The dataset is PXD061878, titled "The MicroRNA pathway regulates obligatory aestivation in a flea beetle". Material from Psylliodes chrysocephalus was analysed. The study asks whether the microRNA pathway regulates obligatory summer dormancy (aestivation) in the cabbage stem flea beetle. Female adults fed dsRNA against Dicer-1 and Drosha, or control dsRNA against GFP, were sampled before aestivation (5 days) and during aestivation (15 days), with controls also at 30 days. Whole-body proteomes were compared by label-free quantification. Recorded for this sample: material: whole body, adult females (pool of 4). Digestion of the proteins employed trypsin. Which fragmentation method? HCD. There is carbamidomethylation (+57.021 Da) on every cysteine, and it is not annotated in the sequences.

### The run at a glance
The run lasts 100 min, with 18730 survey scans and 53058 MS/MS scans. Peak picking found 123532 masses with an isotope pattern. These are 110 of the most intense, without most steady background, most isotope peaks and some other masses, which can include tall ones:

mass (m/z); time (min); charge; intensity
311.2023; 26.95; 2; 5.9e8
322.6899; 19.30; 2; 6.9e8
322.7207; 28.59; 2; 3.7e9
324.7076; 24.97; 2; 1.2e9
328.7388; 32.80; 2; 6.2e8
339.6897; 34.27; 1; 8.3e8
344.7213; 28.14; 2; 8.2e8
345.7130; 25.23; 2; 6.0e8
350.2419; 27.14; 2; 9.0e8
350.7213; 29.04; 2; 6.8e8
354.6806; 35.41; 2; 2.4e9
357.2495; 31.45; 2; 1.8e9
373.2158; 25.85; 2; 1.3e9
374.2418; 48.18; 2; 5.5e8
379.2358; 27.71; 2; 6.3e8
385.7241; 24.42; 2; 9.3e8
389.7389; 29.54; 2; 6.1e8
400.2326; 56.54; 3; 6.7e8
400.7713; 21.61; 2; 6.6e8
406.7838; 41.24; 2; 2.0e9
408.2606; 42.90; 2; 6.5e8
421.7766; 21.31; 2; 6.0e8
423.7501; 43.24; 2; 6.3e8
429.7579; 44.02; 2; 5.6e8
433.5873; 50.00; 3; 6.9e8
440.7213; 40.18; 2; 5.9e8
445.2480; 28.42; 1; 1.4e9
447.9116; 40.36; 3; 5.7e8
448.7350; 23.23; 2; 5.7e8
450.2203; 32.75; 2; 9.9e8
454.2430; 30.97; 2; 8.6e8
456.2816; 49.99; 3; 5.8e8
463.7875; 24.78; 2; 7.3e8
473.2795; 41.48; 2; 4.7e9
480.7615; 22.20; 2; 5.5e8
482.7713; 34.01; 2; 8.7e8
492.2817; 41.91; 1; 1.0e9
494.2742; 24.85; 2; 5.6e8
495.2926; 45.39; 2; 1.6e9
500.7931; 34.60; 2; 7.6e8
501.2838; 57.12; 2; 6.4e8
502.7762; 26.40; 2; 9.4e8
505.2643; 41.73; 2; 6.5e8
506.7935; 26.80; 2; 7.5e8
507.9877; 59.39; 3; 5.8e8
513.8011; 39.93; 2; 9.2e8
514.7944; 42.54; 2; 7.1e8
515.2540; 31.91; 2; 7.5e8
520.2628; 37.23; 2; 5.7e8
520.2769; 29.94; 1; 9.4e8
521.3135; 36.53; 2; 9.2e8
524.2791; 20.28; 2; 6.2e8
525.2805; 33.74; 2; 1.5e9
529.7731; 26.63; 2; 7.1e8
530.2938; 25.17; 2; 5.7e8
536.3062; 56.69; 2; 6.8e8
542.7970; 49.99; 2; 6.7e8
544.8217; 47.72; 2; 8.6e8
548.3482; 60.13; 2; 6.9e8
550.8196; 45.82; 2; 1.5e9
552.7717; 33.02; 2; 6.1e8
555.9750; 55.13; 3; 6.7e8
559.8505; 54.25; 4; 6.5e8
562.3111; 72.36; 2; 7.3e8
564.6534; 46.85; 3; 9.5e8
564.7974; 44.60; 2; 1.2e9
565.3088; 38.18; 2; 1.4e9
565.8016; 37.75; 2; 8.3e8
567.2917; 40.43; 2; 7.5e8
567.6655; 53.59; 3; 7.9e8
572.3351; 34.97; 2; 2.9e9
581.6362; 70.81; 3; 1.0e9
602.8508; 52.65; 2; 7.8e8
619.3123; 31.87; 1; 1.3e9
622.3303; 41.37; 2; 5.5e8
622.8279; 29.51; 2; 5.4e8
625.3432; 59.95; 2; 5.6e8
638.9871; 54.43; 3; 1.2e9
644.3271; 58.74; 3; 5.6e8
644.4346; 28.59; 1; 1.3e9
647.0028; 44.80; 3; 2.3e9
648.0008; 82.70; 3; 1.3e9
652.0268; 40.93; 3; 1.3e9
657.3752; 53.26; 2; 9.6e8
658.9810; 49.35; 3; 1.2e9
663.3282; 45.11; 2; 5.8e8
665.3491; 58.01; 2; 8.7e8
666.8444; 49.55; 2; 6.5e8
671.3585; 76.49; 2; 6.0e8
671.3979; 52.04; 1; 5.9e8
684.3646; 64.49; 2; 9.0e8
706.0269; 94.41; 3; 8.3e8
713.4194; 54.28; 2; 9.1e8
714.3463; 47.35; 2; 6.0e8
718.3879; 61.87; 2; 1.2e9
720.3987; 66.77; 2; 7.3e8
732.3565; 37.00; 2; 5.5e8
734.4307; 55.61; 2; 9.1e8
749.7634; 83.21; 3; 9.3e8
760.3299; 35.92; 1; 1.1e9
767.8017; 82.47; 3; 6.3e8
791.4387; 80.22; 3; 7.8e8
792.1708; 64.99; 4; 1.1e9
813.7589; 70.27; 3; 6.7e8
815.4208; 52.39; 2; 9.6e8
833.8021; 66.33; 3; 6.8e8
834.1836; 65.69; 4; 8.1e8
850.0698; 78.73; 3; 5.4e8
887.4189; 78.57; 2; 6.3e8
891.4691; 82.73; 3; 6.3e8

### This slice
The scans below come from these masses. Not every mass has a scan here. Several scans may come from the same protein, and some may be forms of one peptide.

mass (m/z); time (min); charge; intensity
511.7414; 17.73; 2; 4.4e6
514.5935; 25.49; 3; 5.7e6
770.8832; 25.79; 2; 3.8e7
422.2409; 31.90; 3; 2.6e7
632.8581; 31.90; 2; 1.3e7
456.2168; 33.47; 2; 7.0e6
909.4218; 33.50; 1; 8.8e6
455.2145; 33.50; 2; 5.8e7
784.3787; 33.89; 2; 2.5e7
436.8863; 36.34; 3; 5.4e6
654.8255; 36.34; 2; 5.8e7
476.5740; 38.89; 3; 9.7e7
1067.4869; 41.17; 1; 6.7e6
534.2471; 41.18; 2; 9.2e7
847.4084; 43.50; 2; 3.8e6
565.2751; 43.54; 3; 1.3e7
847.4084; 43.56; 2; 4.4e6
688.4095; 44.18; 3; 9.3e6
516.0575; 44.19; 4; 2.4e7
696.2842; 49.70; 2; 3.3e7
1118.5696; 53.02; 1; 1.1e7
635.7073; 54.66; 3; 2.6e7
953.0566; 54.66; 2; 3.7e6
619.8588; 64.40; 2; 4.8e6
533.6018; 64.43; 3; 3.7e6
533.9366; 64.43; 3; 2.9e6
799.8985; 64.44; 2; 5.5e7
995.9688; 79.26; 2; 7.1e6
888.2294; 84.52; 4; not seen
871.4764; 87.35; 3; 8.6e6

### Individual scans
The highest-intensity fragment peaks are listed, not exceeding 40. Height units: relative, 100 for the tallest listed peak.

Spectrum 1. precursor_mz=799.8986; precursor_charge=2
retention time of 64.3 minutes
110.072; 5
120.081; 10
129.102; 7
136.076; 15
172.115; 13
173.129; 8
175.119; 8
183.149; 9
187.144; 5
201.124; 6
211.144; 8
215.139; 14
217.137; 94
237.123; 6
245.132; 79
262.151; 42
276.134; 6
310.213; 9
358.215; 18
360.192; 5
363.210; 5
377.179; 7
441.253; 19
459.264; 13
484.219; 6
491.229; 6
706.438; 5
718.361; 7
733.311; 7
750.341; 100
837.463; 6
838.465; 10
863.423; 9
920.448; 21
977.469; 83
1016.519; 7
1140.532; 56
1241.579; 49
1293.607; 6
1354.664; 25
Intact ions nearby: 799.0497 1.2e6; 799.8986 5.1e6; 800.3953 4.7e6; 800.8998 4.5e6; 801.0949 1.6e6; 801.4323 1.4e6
Peak assignments:
mz,ion
120.081,imm. F
136.076,imm. Y
175.119,y1
183.149,int(IP-CO)
187.144,int(LT-CO)
211.144,int(IP)
215.139,int(LT)
217.137,a2
245.132,b2
262.151,y2
358.215,b3
377.179,y3
441.253,b4-H2O
459.264,b4
718.361,b7-H2O
733.311,y6-NH3
750.341,y6
863.423,y7
920.448,y8
977.469,y9
1140.532,y10
1241.579,y11
1354.664,y12
Match: MILTYGGIPFEDSR
Confidence: near certain, 99%
Source protein: glutathione transferase (PSYICH_LOCUS2702, A0A9P0CK29)

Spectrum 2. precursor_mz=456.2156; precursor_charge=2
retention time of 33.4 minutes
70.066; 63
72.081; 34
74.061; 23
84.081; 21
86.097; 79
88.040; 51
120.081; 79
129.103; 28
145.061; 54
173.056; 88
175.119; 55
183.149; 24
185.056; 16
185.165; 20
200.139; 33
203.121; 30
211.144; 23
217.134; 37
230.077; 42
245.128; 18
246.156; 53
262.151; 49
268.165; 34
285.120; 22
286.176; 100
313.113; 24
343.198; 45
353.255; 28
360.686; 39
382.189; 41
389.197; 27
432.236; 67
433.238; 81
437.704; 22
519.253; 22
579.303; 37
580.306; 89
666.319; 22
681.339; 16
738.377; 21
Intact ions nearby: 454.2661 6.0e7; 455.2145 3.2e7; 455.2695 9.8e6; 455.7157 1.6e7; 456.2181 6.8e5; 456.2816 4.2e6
Peak assignments:
mz,ion
74.061,imm. T
88.040,a1
120.081,imm. F
145.061,a2
173.056,b2
175.119,y1
230.077,b3
246.156,y2
313.113,b4-H2O
432.236,y3
579.303,y4
580.306,y4 isotope
Match: DGGTFWAR with an M+2 precursor
Confidence: near certain, 99%
Source protein: Reelin domain-containing protein (PSYICH_LOCUS8487, A0A9P0CVI8)

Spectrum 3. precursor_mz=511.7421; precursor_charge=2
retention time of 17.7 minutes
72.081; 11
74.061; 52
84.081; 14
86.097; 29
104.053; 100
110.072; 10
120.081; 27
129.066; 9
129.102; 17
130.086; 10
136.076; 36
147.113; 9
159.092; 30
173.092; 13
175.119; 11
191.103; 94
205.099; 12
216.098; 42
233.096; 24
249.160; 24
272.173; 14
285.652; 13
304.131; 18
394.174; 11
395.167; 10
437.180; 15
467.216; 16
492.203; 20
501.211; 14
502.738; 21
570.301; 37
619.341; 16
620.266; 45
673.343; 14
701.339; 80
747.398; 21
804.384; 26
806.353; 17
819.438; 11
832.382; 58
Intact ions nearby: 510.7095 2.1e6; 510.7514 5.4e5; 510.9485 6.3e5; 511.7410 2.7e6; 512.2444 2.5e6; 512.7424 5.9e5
Peak assignments:
mz,ion
74.061,imm. T
104.053,imm. M
173.092,y2-H2O
191.103,y2
205.099,int(TM-CO)
216.098,int(TN)
233.096,int(TM)
285.652,b5^2
304.131,y3-H2O
467.216,b8^2
502.738,parent-H2O^2
570.301,b5
673.343,a6
701.339,b6
804.384,a7
832.382,b7
Match: RPTNTMMTA
Confidence: near certain, 98%
Source protein: glutathione transferase (PSYICH_LOCUS2702, A0A9P0CK29)

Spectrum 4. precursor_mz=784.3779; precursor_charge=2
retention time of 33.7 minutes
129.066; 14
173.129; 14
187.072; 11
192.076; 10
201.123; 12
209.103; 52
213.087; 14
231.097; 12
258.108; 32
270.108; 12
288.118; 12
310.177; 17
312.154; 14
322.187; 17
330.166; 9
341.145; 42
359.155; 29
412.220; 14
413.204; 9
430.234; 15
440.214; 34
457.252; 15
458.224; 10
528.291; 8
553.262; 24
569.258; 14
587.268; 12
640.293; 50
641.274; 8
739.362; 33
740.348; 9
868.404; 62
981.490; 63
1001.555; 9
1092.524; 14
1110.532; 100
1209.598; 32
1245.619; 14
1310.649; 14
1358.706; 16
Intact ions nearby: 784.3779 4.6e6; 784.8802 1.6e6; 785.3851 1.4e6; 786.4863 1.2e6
Peak assignments:
mz,ion
129.066,b2
173.129,int(TV-CO)
187.072,int(GE)
201.123,int(TV)
213.087,int(ET-H2O)
231.097,int(ET)
258.108,b3
270.108,int(GET-H2O)
288.118,int(GET)
310.177,y2
312.154,int(ETV-H2O)
330.166,int(ETV)
341.145,b4-H2O
359.155,b4
440.214,b5-H2O
458.224,b5
553.262,y5
569.258,b6-H2O
587.268,b6
640.293,y6
739.362,y7
740.348,y14-NH3^2
868.404,y8
981.490,y9
1092.524,y10-H2O
1110.532,y10
1209.598,y11
1310.649,y12
Match: AGETVEIEVSGGEYK
Confidence: near certain, 99%
Source protein: Reelin domain-containing protein (PSYICH_LOCUS8487, A0A9P0CVI8)

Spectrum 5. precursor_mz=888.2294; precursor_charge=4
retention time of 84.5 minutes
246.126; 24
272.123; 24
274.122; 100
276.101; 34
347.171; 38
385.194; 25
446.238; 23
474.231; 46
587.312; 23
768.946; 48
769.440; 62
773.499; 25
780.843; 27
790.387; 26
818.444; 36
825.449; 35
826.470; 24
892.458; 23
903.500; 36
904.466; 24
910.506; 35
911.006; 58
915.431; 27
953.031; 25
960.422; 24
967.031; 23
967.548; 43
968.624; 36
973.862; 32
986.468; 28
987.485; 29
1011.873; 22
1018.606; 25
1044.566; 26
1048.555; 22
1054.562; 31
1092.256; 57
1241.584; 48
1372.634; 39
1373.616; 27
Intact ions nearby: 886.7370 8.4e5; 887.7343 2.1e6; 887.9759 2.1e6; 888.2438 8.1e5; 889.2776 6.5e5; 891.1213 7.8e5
Peak assignments:
mz,ion
246.126,a2
274.122,b2
474.231,y4
587.312,y5
825.449,y16^2
903.500,y26^3
910.506,y18^2
911.006,y18^2 isotope
967.031,y19^2
1044.566,y10
Match: LCIQNPLFHAYGSIIGLIGALNHGTTVVLPSDR with an M+3 precursor
Confidence: likely, 80%
Competing matches: LCIQN(deam)PLFHAYGSIIGLIGALNHGTTVVLPSDR with an M+2 precursor [long shot, 5%]; anything else [long shot, 15%]
A deamidated peptide is hard to tell from a heavier isotope of the unmodified one.
Source protein: Medium-chain acyl-CoA ligase ACSF2, mitochondrial (PSYICH_LOCUS2511, A0A9P0CKV7)

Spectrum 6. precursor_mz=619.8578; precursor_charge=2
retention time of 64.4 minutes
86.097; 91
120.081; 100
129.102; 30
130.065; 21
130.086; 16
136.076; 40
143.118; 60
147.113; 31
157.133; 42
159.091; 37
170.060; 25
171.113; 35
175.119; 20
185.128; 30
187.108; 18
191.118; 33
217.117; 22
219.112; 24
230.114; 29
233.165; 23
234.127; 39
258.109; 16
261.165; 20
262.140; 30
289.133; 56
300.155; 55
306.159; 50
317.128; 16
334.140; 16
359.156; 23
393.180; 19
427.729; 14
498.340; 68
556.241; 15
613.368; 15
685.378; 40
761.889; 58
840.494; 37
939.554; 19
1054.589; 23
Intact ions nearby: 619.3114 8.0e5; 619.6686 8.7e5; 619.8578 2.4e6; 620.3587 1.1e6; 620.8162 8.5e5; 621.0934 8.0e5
Peak assignments:
mz,ion
86.097,imm. L/I
157.133,a2
175.119,y1
185.128,b2
300.155,b3
498.340,y4
613.368,y5
840.494,y7
939.554,y8
1054.589,y9
Match: ALDVNLDPLLR
Confidence: near certain, 99%
Source protein: Golgi apparatus protein 1 (PSYICH_LOCUS7354, A0A9P0GA63)

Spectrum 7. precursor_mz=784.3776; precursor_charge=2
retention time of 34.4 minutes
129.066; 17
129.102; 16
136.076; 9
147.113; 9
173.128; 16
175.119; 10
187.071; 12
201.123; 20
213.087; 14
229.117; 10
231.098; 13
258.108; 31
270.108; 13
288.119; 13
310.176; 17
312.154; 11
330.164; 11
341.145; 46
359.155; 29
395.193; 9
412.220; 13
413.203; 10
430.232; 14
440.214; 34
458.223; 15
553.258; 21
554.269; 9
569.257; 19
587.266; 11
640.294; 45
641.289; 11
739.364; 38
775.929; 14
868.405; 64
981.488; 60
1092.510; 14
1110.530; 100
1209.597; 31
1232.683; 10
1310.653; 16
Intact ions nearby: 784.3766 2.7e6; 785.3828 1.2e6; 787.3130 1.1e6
Same precursor as scan 4. Shared peaks include scan 4's y5, y6, y7, y8, y9, y10, y11 and y12.
Peak assignments:
mz,ion
129.066,b2
129.102,y1-H2O
136.076,imm. Y
147.113,y1
173.128,int(TV-CO)
187.071,int(GE)
201.123,int(TV)
213.087,int(ET-H2O)
229.117,int(VE)
231.098,int(ET)
258.108,b3
270.108,int(GET-H2O)
288.119,int(GET)
310.176,y2
312.154,int(ETV-H2O)
330.164,int(ETV)
341.145,b4-H2O
359.155,b4
430.232,a5
440.214,b5-H2O
458.223,b5
553.258,y5
569.257,b6-H2O
587.266,b6
640.294,y6
739.364,y7
868.405,y8
981.488,y9
1110.530,y10
1209.597,y11
1310.653,y12
Match: AGETVEIEVSGGEYK
Confidence: near certain, 99%
Source protein: Reelin domain-containing protein (PSYICH_LOCUS8487, A0A9P0CVI8)

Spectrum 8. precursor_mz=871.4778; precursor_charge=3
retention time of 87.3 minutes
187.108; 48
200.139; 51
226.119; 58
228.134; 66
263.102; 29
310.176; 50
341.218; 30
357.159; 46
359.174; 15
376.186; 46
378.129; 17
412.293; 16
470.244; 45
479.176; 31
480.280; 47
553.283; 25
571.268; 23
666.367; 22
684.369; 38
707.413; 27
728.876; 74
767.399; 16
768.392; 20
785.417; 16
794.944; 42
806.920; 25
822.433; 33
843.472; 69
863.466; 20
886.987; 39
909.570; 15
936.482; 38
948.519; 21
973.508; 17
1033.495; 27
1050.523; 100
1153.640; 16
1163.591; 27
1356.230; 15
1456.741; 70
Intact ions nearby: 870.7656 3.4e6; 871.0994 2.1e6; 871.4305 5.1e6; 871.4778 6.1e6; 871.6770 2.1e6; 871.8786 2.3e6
Peak assignments: -
Match: unknown

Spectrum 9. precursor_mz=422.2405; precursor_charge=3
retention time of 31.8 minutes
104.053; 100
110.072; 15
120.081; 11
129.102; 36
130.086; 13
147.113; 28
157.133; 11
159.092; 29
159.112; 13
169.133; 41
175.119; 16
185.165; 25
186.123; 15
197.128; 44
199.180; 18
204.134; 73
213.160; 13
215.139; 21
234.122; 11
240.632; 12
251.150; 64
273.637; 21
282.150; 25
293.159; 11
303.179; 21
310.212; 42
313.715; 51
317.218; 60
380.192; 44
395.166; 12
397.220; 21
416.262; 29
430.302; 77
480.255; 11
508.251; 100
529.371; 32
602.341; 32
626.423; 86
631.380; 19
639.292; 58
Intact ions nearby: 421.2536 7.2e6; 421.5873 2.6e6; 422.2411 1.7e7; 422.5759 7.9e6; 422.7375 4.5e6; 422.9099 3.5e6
Peak assignments:
mz,ion
104.053,imm. M
110.072,imm. H
129.102,y1-H2O
130.086,y1-NH3
147.113,y1
159.112,y3^2
169.133,int(PV-CO)
185.165,int(VL-CO)
186.123,y2-H2O
197.128,int(PV)
204.134,y2
213.160,int(VL)
251.150,b2
310.212,int(PVL)
313.715,y6^2
317.218,y3
380.192,b3
395.166,int(HEQ)
430.302,y4
480.255,a4
508.251,b4
529.371,y5
626.423,y6
639.292,b5
Match: LHEQMPVLLGK
Confidence: near certain, 99%
Source protein: glutathione transferase (PSYICH_LOCUS2702, A0A9P0CK29)

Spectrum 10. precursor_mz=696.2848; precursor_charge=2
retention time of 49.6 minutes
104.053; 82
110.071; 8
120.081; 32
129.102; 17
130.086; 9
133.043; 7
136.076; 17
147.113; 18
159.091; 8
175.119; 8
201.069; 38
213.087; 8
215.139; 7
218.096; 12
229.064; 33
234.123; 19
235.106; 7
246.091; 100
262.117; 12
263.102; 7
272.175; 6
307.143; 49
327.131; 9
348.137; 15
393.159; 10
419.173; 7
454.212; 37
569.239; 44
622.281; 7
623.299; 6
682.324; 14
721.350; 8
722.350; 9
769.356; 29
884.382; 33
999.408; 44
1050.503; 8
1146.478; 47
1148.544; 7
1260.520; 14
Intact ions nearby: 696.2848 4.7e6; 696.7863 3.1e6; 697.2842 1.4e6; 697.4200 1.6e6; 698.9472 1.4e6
Peak assignments:
mz,ion
104.053,imm. M
120.081,imm. F
129.102,y1-H2O
130.086,y1-NH3
133.043,imm. C(cam)
147.113,y1
218.096,a2
229.064,b2-NH3
234.123,int(NF-CO)
235.106,int(FD-CO)
246.091,b2
262.117,int(NF)
263.102,int(FD)
307.143,y2
393.159,b3
454.212,y3
569.239,y4
682.324,y5
769.356,y6
884.382,y7
999.408,y8
1146.478,y9
1260.520,y10
Match: MNFDDSIDFCK
Confidence: near certain, 99%
Source protein: C-type lectin domain-containing protein (PSYICH_LOCUS6853, A0A9P0CZF4)

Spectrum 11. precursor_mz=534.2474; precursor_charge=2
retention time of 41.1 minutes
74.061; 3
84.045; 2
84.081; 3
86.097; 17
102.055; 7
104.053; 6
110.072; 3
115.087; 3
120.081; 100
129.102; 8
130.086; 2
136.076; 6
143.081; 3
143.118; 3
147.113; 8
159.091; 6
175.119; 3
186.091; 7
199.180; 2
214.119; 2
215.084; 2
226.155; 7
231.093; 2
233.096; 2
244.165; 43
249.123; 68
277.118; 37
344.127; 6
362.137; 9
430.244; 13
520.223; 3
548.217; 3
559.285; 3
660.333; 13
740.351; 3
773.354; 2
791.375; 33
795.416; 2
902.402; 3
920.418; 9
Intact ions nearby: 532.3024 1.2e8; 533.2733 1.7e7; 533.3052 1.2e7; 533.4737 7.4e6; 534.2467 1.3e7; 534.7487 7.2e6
Peak assignments:
mz,ion
74.061,imm. T
84.045,imm. E-H2O
84.081,imm. K-NH3
102.055,imm. E
104.053,imm. M
120.081,imm. F
129.102,y1-H2O
130.086,y1-NH3
147.113,y1
159.091,imm. W
215.084,int(MT-H2O)
226.155,y2-H2O
233.096,int(MT)
244.165,y2
249.123,a2
277.118,b2
344.127,int(EMT-H2O)
362.137,int(EMT)
430.244,y3
548.217,int(MTEW)
559.285,y4
660.333,y5
791.375,y6
902.402,y7-H2O
920.418,y7
Match: FEMTEWPK
Confidence: near certain, 99%
Source protein: glutathione transferase (PSYICH_LOCUS2702, A0A9P0CK29)

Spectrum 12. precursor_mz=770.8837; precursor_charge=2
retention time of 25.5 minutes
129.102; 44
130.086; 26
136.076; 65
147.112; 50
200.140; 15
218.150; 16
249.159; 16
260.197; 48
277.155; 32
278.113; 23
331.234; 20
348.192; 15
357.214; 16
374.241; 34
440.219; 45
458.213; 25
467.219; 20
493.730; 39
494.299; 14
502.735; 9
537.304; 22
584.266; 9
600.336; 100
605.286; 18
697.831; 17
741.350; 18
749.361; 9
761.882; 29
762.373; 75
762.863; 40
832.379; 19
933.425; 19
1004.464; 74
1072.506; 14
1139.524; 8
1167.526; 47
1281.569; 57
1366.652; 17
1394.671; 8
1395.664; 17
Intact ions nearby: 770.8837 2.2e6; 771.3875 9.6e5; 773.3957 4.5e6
Peak assignments:
mz,ion
129.102,y1-H2O
130.086,y1-NH3
136.076,imm. Y
147.112,y1
260.197,y2
278.113,int(YN)
357.214,y3-NH3
374.241,y3
458.213,b8-H2O^2
467.219,b8^2
493.730,b9-H2O^2
502.735,b9^2
537.304,y4
584.266,b10^2
697.831,b12^2
761.882,parent-H2O^2
762.373,parent-NH3^2
832.379,b7
933.425,b8
1004.464,b9
1072.506,y9
1139.524,a10
1167.526,b10
1281.569,b11
1366.652,y12-H2O
Match: RPTNTMMTAYNLK
Confidence: near certain, 99%
Source protein: glutathione transferase (PSYICH_LOCUS2702, A0A9P0CK29)

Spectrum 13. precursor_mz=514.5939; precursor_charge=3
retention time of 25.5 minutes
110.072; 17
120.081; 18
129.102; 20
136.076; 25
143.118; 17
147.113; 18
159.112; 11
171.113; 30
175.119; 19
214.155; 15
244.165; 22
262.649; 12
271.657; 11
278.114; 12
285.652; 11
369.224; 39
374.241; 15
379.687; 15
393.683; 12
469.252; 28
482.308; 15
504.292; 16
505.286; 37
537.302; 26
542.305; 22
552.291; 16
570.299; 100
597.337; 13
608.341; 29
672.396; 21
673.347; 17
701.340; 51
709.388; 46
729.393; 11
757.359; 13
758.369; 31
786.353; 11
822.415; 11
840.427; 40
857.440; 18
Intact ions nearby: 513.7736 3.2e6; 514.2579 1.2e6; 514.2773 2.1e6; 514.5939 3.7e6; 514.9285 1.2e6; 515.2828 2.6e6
Peak assignments:
mz,ion
129.102,y1-H2O
136.076,imm. Y
147.113,y1
278.114,int(YN)
285.652,b5^2
374.241,y3
469.252,b4
537.302,y4
542.305,a5
552.291,b5-H2O
570.299,b5
608.341,y5
673.347,a6
701.340,b6
709.388,y6
822.415,y7-H2O
840.427,y7
Match: RPTNTMMTAYNLK with an M+1 precursor
Confidence: near certain, 99%
Source protein: glutathione transferase (PSYICH_LOCUS2702, A0A9P0CK29)

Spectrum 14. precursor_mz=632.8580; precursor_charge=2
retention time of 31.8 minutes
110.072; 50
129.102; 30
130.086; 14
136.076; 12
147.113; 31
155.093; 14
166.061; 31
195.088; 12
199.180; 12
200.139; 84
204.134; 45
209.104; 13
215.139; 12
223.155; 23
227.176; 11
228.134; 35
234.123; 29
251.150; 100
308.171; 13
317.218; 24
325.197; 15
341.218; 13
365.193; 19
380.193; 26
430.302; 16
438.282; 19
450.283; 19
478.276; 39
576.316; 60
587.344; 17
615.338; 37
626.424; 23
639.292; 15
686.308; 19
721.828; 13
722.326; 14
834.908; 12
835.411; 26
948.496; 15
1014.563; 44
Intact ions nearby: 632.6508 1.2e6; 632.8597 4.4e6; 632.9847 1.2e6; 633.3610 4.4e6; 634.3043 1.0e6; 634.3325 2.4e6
Same neutral mass as scan 9, at another charge and at about the same time. Recurring here: that scan's b2, b3, b5, y1, y2, y3, y4 and y6.
Peak assignments:
mz,ion
110.072,imm. H
129.102,y1-H2O
130.086,y1-NH3
147.113,y1
199.180,int(LL-CO)
204.134,y2
223.155,a2
227.176,int(LL)
251.150,b2
317.218,y3
380.193,b3
430.302,y4
576.316,y10^2
626.424,y6
639.292,b5
835.411,b7
948.496,b8
1014.563,y9
Match: LHEQMPVLLGK
Confidence: near certain, 99%
Source protein: glutathione transferase (PSYICH_LOCUS2702, A0A9P0CK29)

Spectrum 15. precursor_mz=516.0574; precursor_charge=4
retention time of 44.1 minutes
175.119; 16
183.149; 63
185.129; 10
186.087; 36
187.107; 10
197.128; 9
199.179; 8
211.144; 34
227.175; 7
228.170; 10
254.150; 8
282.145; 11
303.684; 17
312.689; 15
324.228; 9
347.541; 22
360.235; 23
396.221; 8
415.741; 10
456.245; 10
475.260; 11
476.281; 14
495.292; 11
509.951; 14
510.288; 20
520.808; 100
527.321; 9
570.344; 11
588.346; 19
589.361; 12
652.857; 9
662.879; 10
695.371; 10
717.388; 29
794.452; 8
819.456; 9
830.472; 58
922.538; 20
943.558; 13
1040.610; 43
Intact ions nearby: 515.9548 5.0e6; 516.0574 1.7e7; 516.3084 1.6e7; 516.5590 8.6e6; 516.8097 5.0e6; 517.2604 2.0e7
Peak assignments:
mz,ion
175.119,y1
186.087,int(GQ)
197.128,int(VP)
199.179,int(IL-CO)
211.144,b2-NH3
227.175,int(IL)
228.170,b2
303.684,b6-H2O^2
312.689,b6^2
324.228,int(PIL)
347.541,y9^3
360.235,y3
396.221,int(PLGQ)
415.741,y7^2
475.260,y4
495.292,int(PLGQV)
510.288,b5-NH3
520.808,y9^2
527.321,b5
570.344,y10^2
588.346,y5
662.879,y12^2
717.388,y6
830.472,y7
922.538,b9
943.558,y8
1040.610,y9
Match: VKPTTPLGQVPILEIDGKR
Confidence: near certain, 99%
Source protein: glutathione transferase (PSYICH_LOCUS2702, A0A9P0CK29)

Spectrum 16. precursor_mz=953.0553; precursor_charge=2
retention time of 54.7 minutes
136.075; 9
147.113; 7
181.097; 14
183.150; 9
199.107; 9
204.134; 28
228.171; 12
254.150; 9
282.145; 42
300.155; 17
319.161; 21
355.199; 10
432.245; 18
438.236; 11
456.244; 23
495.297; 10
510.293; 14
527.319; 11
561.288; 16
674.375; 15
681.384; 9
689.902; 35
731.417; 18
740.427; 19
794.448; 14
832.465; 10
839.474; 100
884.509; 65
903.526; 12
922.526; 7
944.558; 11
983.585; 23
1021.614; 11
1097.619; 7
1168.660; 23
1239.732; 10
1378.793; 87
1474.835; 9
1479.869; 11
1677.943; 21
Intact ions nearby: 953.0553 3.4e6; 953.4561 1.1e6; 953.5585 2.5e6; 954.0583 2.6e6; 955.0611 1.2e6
Relative to scan 15, this peptide measures about 156.10 Da lighter. Recurring here: that scan's b2, b5 and b9. Shifted by that mass: that scan's y3 to 204.134 (y2 here), y4 to 319.161 (y3 here), y5 to 432.245 (y4 here), y6 to 561.288 (y5 here), y7 to 674.375 (y6 here).
Peak assignments:
mz,ion
147.113,y1
181.097,int(PT-H2O)
199.107,int(PT)
204.134,y2
228.171,b2
282.145,int(PTT-H2O)
300.155,int(PTT)
319.161,y3
432.245,y4
510.293,b5-NH3
527.319,b5
561.288,y5
674.375,y6
681.384,y13-NH3^2
689.902,y13^2
731.417,y14-H2O^2
740.427,y14^2
839.474,y16^2
884.509,y8
903.526,y17^2
922.526,b9
983.585,y9
1021.614,b10
1168.660,y11
1378.793,y13
1677.943,y16
Match: VKPTTPLGQVPILEIDGK
Confidence: near certain, 99%
Source protein: glutathione transferase (PSYICH_LOCUS2702, A0A9P0CK29)

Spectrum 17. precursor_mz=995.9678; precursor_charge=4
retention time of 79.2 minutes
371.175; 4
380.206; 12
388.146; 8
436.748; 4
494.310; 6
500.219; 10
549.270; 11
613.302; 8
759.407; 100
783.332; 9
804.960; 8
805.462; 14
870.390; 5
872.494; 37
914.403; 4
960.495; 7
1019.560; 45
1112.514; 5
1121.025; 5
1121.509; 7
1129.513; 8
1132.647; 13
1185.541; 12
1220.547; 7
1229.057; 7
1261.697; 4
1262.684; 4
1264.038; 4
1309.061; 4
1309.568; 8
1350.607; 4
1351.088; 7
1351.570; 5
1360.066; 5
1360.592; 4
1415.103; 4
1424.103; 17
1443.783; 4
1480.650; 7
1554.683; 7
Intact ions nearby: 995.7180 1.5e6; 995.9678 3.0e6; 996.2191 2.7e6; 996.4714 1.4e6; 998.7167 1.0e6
Peak assignments:
mz,ion
371.175,int(PIC)
380.206,y6^2
388.146,b4
436.748,y7^2
500.219,int(PICE)
549.270,y4
613.302,int(PICEL)
759.407,y6
872.494,y7
1019.560,y8
1112.514,b20-NH3^2
1121.025,b20^2
1129.513,b10
1132.647,y9
1185.541,b21^2
1220.547,b22-NH3^2
1229.057,b22^2
1261.697,y10
1309.061,b23^2
1309.568,b23^2 isotope
1351.088,b24-NH3^2
1415.103,b25-H2O^2
1424.103,b25^2
1480.650,b26^2
Match: SGNEFCIALHPGALAHYWTDESCTELFLPICELK with an M+2 precursor
Confidence: very likely, 90%
Source protein: C-type lectin domain-containing protein (PSYICH_LOCUS6853, A0A9P0CZF4)

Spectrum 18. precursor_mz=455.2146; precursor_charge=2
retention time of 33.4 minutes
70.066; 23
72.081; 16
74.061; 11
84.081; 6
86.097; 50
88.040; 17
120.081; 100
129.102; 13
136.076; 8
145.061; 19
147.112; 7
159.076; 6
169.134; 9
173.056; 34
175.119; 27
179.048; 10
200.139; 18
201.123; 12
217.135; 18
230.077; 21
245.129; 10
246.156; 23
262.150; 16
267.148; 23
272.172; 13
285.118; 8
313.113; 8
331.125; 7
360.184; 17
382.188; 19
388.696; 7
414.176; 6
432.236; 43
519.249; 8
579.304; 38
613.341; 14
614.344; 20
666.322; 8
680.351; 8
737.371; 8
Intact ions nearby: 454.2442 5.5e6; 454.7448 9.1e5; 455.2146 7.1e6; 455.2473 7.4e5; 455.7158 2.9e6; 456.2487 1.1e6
Peak assignments:
mz,ion
74.061,imm. T
88.040,a1
120.081,imm. F
145.061,a2
159.076,int(GT)
173.056,b2
175.119,y1
230.077,b3
246.156,y2
313.113,b4-H2O
331.125,b4
360.184,y6-H2O^2
388.696,y7-H2O^2
432.236,y3
579.304,y4
680.351,y5
737.371,y6
Match: DGGTFWAR
Confidence: near certain, 99%
Source protein: Reelin domain-containing protein (PSYICH_LOCUS8487, A0A9P0CVI8)

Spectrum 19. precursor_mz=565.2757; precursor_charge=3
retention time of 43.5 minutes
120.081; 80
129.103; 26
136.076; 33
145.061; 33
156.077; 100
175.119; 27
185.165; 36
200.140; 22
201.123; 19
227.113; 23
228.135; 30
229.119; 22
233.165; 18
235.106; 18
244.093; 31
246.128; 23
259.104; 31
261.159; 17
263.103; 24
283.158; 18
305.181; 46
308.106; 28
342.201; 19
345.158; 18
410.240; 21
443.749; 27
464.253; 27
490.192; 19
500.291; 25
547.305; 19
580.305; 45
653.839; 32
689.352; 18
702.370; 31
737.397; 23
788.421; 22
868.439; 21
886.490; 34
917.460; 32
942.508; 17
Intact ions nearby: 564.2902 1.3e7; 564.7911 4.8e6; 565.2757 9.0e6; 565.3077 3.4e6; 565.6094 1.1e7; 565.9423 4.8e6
Peak assignments:
mz,ion
120.081,imm. F
145.061,b2
156.077,y1
227.113,y2
244.093,int(NE)
259.104,b3
283.158,y6^2
308.106,int(FC)
345.158,int(CIA)
410.240,int(PGALA)
443.749,y9^2
500.291,y10^2
580.305,y11^2
653.839,y12^2
702.370,y7
886.490,y9
Match: SGNEFCIALHPGALAH
Confidence: near certain, 99%
Source protein: C-type lectin domain-containing protein (PSYICH_LOCUS6853, A0A9P0CZF4)

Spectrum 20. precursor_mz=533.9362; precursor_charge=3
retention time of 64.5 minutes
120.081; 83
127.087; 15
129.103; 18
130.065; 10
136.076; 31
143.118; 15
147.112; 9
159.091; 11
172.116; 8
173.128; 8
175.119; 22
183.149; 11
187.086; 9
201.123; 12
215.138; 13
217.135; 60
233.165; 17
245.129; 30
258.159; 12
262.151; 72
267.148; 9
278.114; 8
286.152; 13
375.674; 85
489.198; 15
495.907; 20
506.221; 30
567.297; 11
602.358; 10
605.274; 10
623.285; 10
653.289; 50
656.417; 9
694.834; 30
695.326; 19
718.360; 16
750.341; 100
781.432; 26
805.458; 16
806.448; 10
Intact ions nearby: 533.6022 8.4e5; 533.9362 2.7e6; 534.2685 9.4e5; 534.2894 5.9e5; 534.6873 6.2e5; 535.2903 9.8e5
Peak assignments:
mz,ion
120.081,imm. F
136.076,imm. Y
175.119,y1
215.138,int(LT)
217.135,a2
245.129,b2
262.151,y2
278.114,int(YGG)
375.674,y6^2
489.198,y4-NH3
506.221,y4
653.289,y5
718.360,b7-H2O
750.341,y6
Match: MILTYGGIPFEDSR with an M+1 precursor
Confidence: very likely, 90%
Source protein: glutathione transferase (PSYICH_LOCUS2702, A0A9P0CK29)

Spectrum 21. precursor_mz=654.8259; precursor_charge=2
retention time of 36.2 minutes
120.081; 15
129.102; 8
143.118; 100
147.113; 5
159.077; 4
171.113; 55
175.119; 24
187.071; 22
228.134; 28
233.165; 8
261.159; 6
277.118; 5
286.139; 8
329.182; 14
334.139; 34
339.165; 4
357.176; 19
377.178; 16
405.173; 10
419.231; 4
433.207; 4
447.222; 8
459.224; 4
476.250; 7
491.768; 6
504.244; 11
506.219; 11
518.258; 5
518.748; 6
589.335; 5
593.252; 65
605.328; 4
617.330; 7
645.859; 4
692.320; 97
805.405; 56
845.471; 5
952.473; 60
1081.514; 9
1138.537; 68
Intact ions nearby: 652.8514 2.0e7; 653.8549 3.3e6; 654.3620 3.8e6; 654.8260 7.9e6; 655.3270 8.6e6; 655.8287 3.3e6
Peak assignments:
mz,ion
120.081,imm. F
143.118,a2
159.077,int(GE-CO)
171.113,b2
175.119,y1
187.071,int(GE)
228.134,b3
233.165,int(FI-CO)
261.159,int(FI)
277.118,int(EF)
286.139,int(VGE)
329.182,a4
334.139,int(GEF)
339.165,b4-H2O
357.176,b4
377.178,y3
433.207,int(VGEF)
447.222,int(GEFI)
476.250,a5
504.244,b5
506.219,y4
589.335,a6
593.252,y5
617.330,b6
692.320,y6
805.405,y7
952.473,y8
1081.514,y9
1138.537,y10
Match: AVGEFIVSESDR
Confidence: near certain, 99%
Source protein: Reelin domain-containing protein (PSYICH_LOCUS8487, A0A9P0CVI8)

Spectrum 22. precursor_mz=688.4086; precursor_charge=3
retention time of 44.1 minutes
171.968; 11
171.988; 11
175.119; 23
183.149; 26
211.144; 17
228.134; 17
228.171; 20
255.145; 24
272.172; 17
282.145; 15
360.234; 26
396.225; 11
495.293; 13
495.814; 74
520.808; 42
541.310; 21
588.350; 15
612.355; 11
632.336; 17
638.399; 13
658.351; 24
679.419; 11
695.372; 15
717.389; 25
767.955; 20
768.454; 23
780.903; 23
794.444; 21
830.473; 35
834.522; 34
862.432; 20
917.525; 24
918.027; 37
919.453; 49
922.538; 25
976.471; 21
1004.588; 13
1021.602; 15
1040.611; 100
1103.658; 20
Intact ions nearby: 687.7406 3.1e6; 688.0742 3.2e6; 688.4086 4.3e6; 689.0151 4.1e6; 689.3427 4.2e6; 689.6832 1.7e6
Peak assignments:
mz,ion
175.119,y1
211.144,b2-NH3
228.134,int(QV)
228.171,b2
360.234,y3
396.225,int(PLGQ)
495.293,int(PLGQV)
520.808,y9^2
588.350,y5
717.389,y6
767.955,y14^2
768.454,y14^2 isotope
830.473,y7
917.525,y17^2
918.027,y17^2 isotope
922.538,b9
1021.602,b10
1040.611,y9
Match: VKPTTPLGQVPILEIDGKR with an M+2 precursor
Confidence: near certain, 99%
Source protein: glutathione transferase (PSYICH_LOCUS2702, A0A9P0CK29)

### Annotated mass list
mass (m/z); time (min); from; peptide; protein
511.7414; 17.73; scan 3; RPTNTMMTA; glutathione transferase (A0A9P0CK29)
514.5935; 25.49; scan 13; RPTNTMMTAYNLK with an M+1 precursor; glutathione transferase (A0A9P0CK29)
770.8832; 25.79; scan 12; RPTNTMMTAYNLK; glutathione transferase (A0A9P0CK29)
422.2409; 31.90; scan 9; LHEQMPVLLGK; glutathione transferase (A0A9P0CK29)
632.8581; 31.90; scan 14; LHEQMPVLLGK; glutathione transferase (A0A9P0CK29)
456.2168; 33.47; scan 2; DGGTFWAR with an M+2 precursor; Reelin domain-containing protein (A0A9P0CVI8)
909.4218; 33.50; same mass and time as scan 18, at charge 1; DGGTFWAR; Reelin domain-containing protein (A0A9P0CVI8)
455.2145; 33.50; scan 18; DGGTFWAR; Reelin domain-containing protein (A0A9P0CVI8)
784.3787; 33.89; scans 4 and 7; AGETVEIEVSGGEYK; Reelin domain-containing protein (A0A9P0CVI8)
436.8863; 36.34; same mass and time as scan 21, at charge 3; AVGEFIVSESDR; Reelin domain-containing protein (A0A9P0CVI8)
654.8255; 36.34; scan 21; AVGEFIVSESDR; Reelin domain-containing protein (A0A9P0CVI8)
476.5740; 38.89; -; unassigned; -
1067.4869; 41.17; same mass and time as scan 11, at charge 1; FEMTEWPK; glutathione transferase (A0A9P0CK29)
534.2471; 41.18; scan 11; FEMTEWPK; glutathione transferase (A0A9P0CK29)
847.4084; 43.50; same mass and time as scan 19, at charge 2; SGNEFCIALHPGALAH; C-type lectin domain-containing protein (A0A9P0CZF4)
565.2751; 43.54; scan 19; SGNEFCIALHPGALAH; C-type lectin domain-containing protein (A0A9P0CZF4)
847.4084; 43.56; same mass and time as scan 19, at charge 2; SGNEFCIALHPGALAH; C-type lectin domain-containing protein (A0A9P0CZF4)
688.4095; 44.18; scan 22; VKPTTPLGQVPILEIDGKR with an M+2 precursor; glutathione transferase (A0A9P0CK29)
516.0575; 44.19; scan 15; VKPTTPLGQVPILEIDGKR; glutathione transferase (A0A9P0CK29)
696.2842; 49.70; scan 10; MNFDDSIDFCK; C-type lectin domain-containing protein (A0A9P0CZF4)
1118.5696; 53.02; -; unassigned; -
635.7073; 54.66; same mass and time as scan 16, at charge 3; VKPTTPLGQVPILEIDGK; glutathione transferase (A0A9P0CK29)
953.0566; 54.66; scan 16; VKPTTPLGQVPILEIDGK; glutathione transferase (A0A9P0CK29)
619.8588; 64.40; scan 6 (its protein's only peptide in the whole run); ALDVNLDPLLR; Golgi apparatus protein 1 (A0A9P0GA63) (rests on one peptide)
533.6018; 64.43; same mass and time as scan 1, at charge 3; MILTYGGIPFEDSR; glutathione transferase (A0A9P0CK29)
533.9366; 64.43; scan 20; MILTYGGIPFEDSR with an M+1 precursor; glutathione transferase (A0A9P0CK29)
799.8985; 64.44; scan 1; MILTYGGIPFEDSR; glutathione transferase (A0A9P0CK29)
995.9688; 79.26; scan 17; SGNEFCIALHPGALAHYWTDESCTELFLPICELK with an M+2 precursor; C-type lectin domain-containing protein (A0A9P0CZF4)
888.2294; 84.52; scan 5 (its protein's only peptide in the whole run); LCIQNPLFHAYGSIIGLIGALNHGTTVVLPSDR with an M+3 precursor (uncertain); Medium-chain acyl-CoA ligase ACSF2, mitochondrial (A0A9P0CKV7) (rests on one peptide)
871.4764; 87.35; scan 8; unassigned; -

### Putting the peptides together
- Scans 1, 3, 9, 11, 12, 13, 14, 15, 16, 20 and 22: 7 peptides of glutathione transferase (PSYICH_LOCUS2702, A0A9P0CK29). These scans cover residues 21-61, 123-133 and 199-211 of its 215 residues.
- Scans 2, 4, 7, 18 and 21: 3 peptides of Reelin domain-containing protein (PSYICH_LOCUS8487, A0A9P0CVI8). These scans cover residues 56-70, 82-93 and 141-148 of its 157 residues.
- Scans 10, 17 and 19: 3 peptides of C-type lectin domain-containing protein (PSYICH_LOCUS6853, A0A9P0CZF4). These scans cover residues 40-50 and 121-154 of its 154 residues.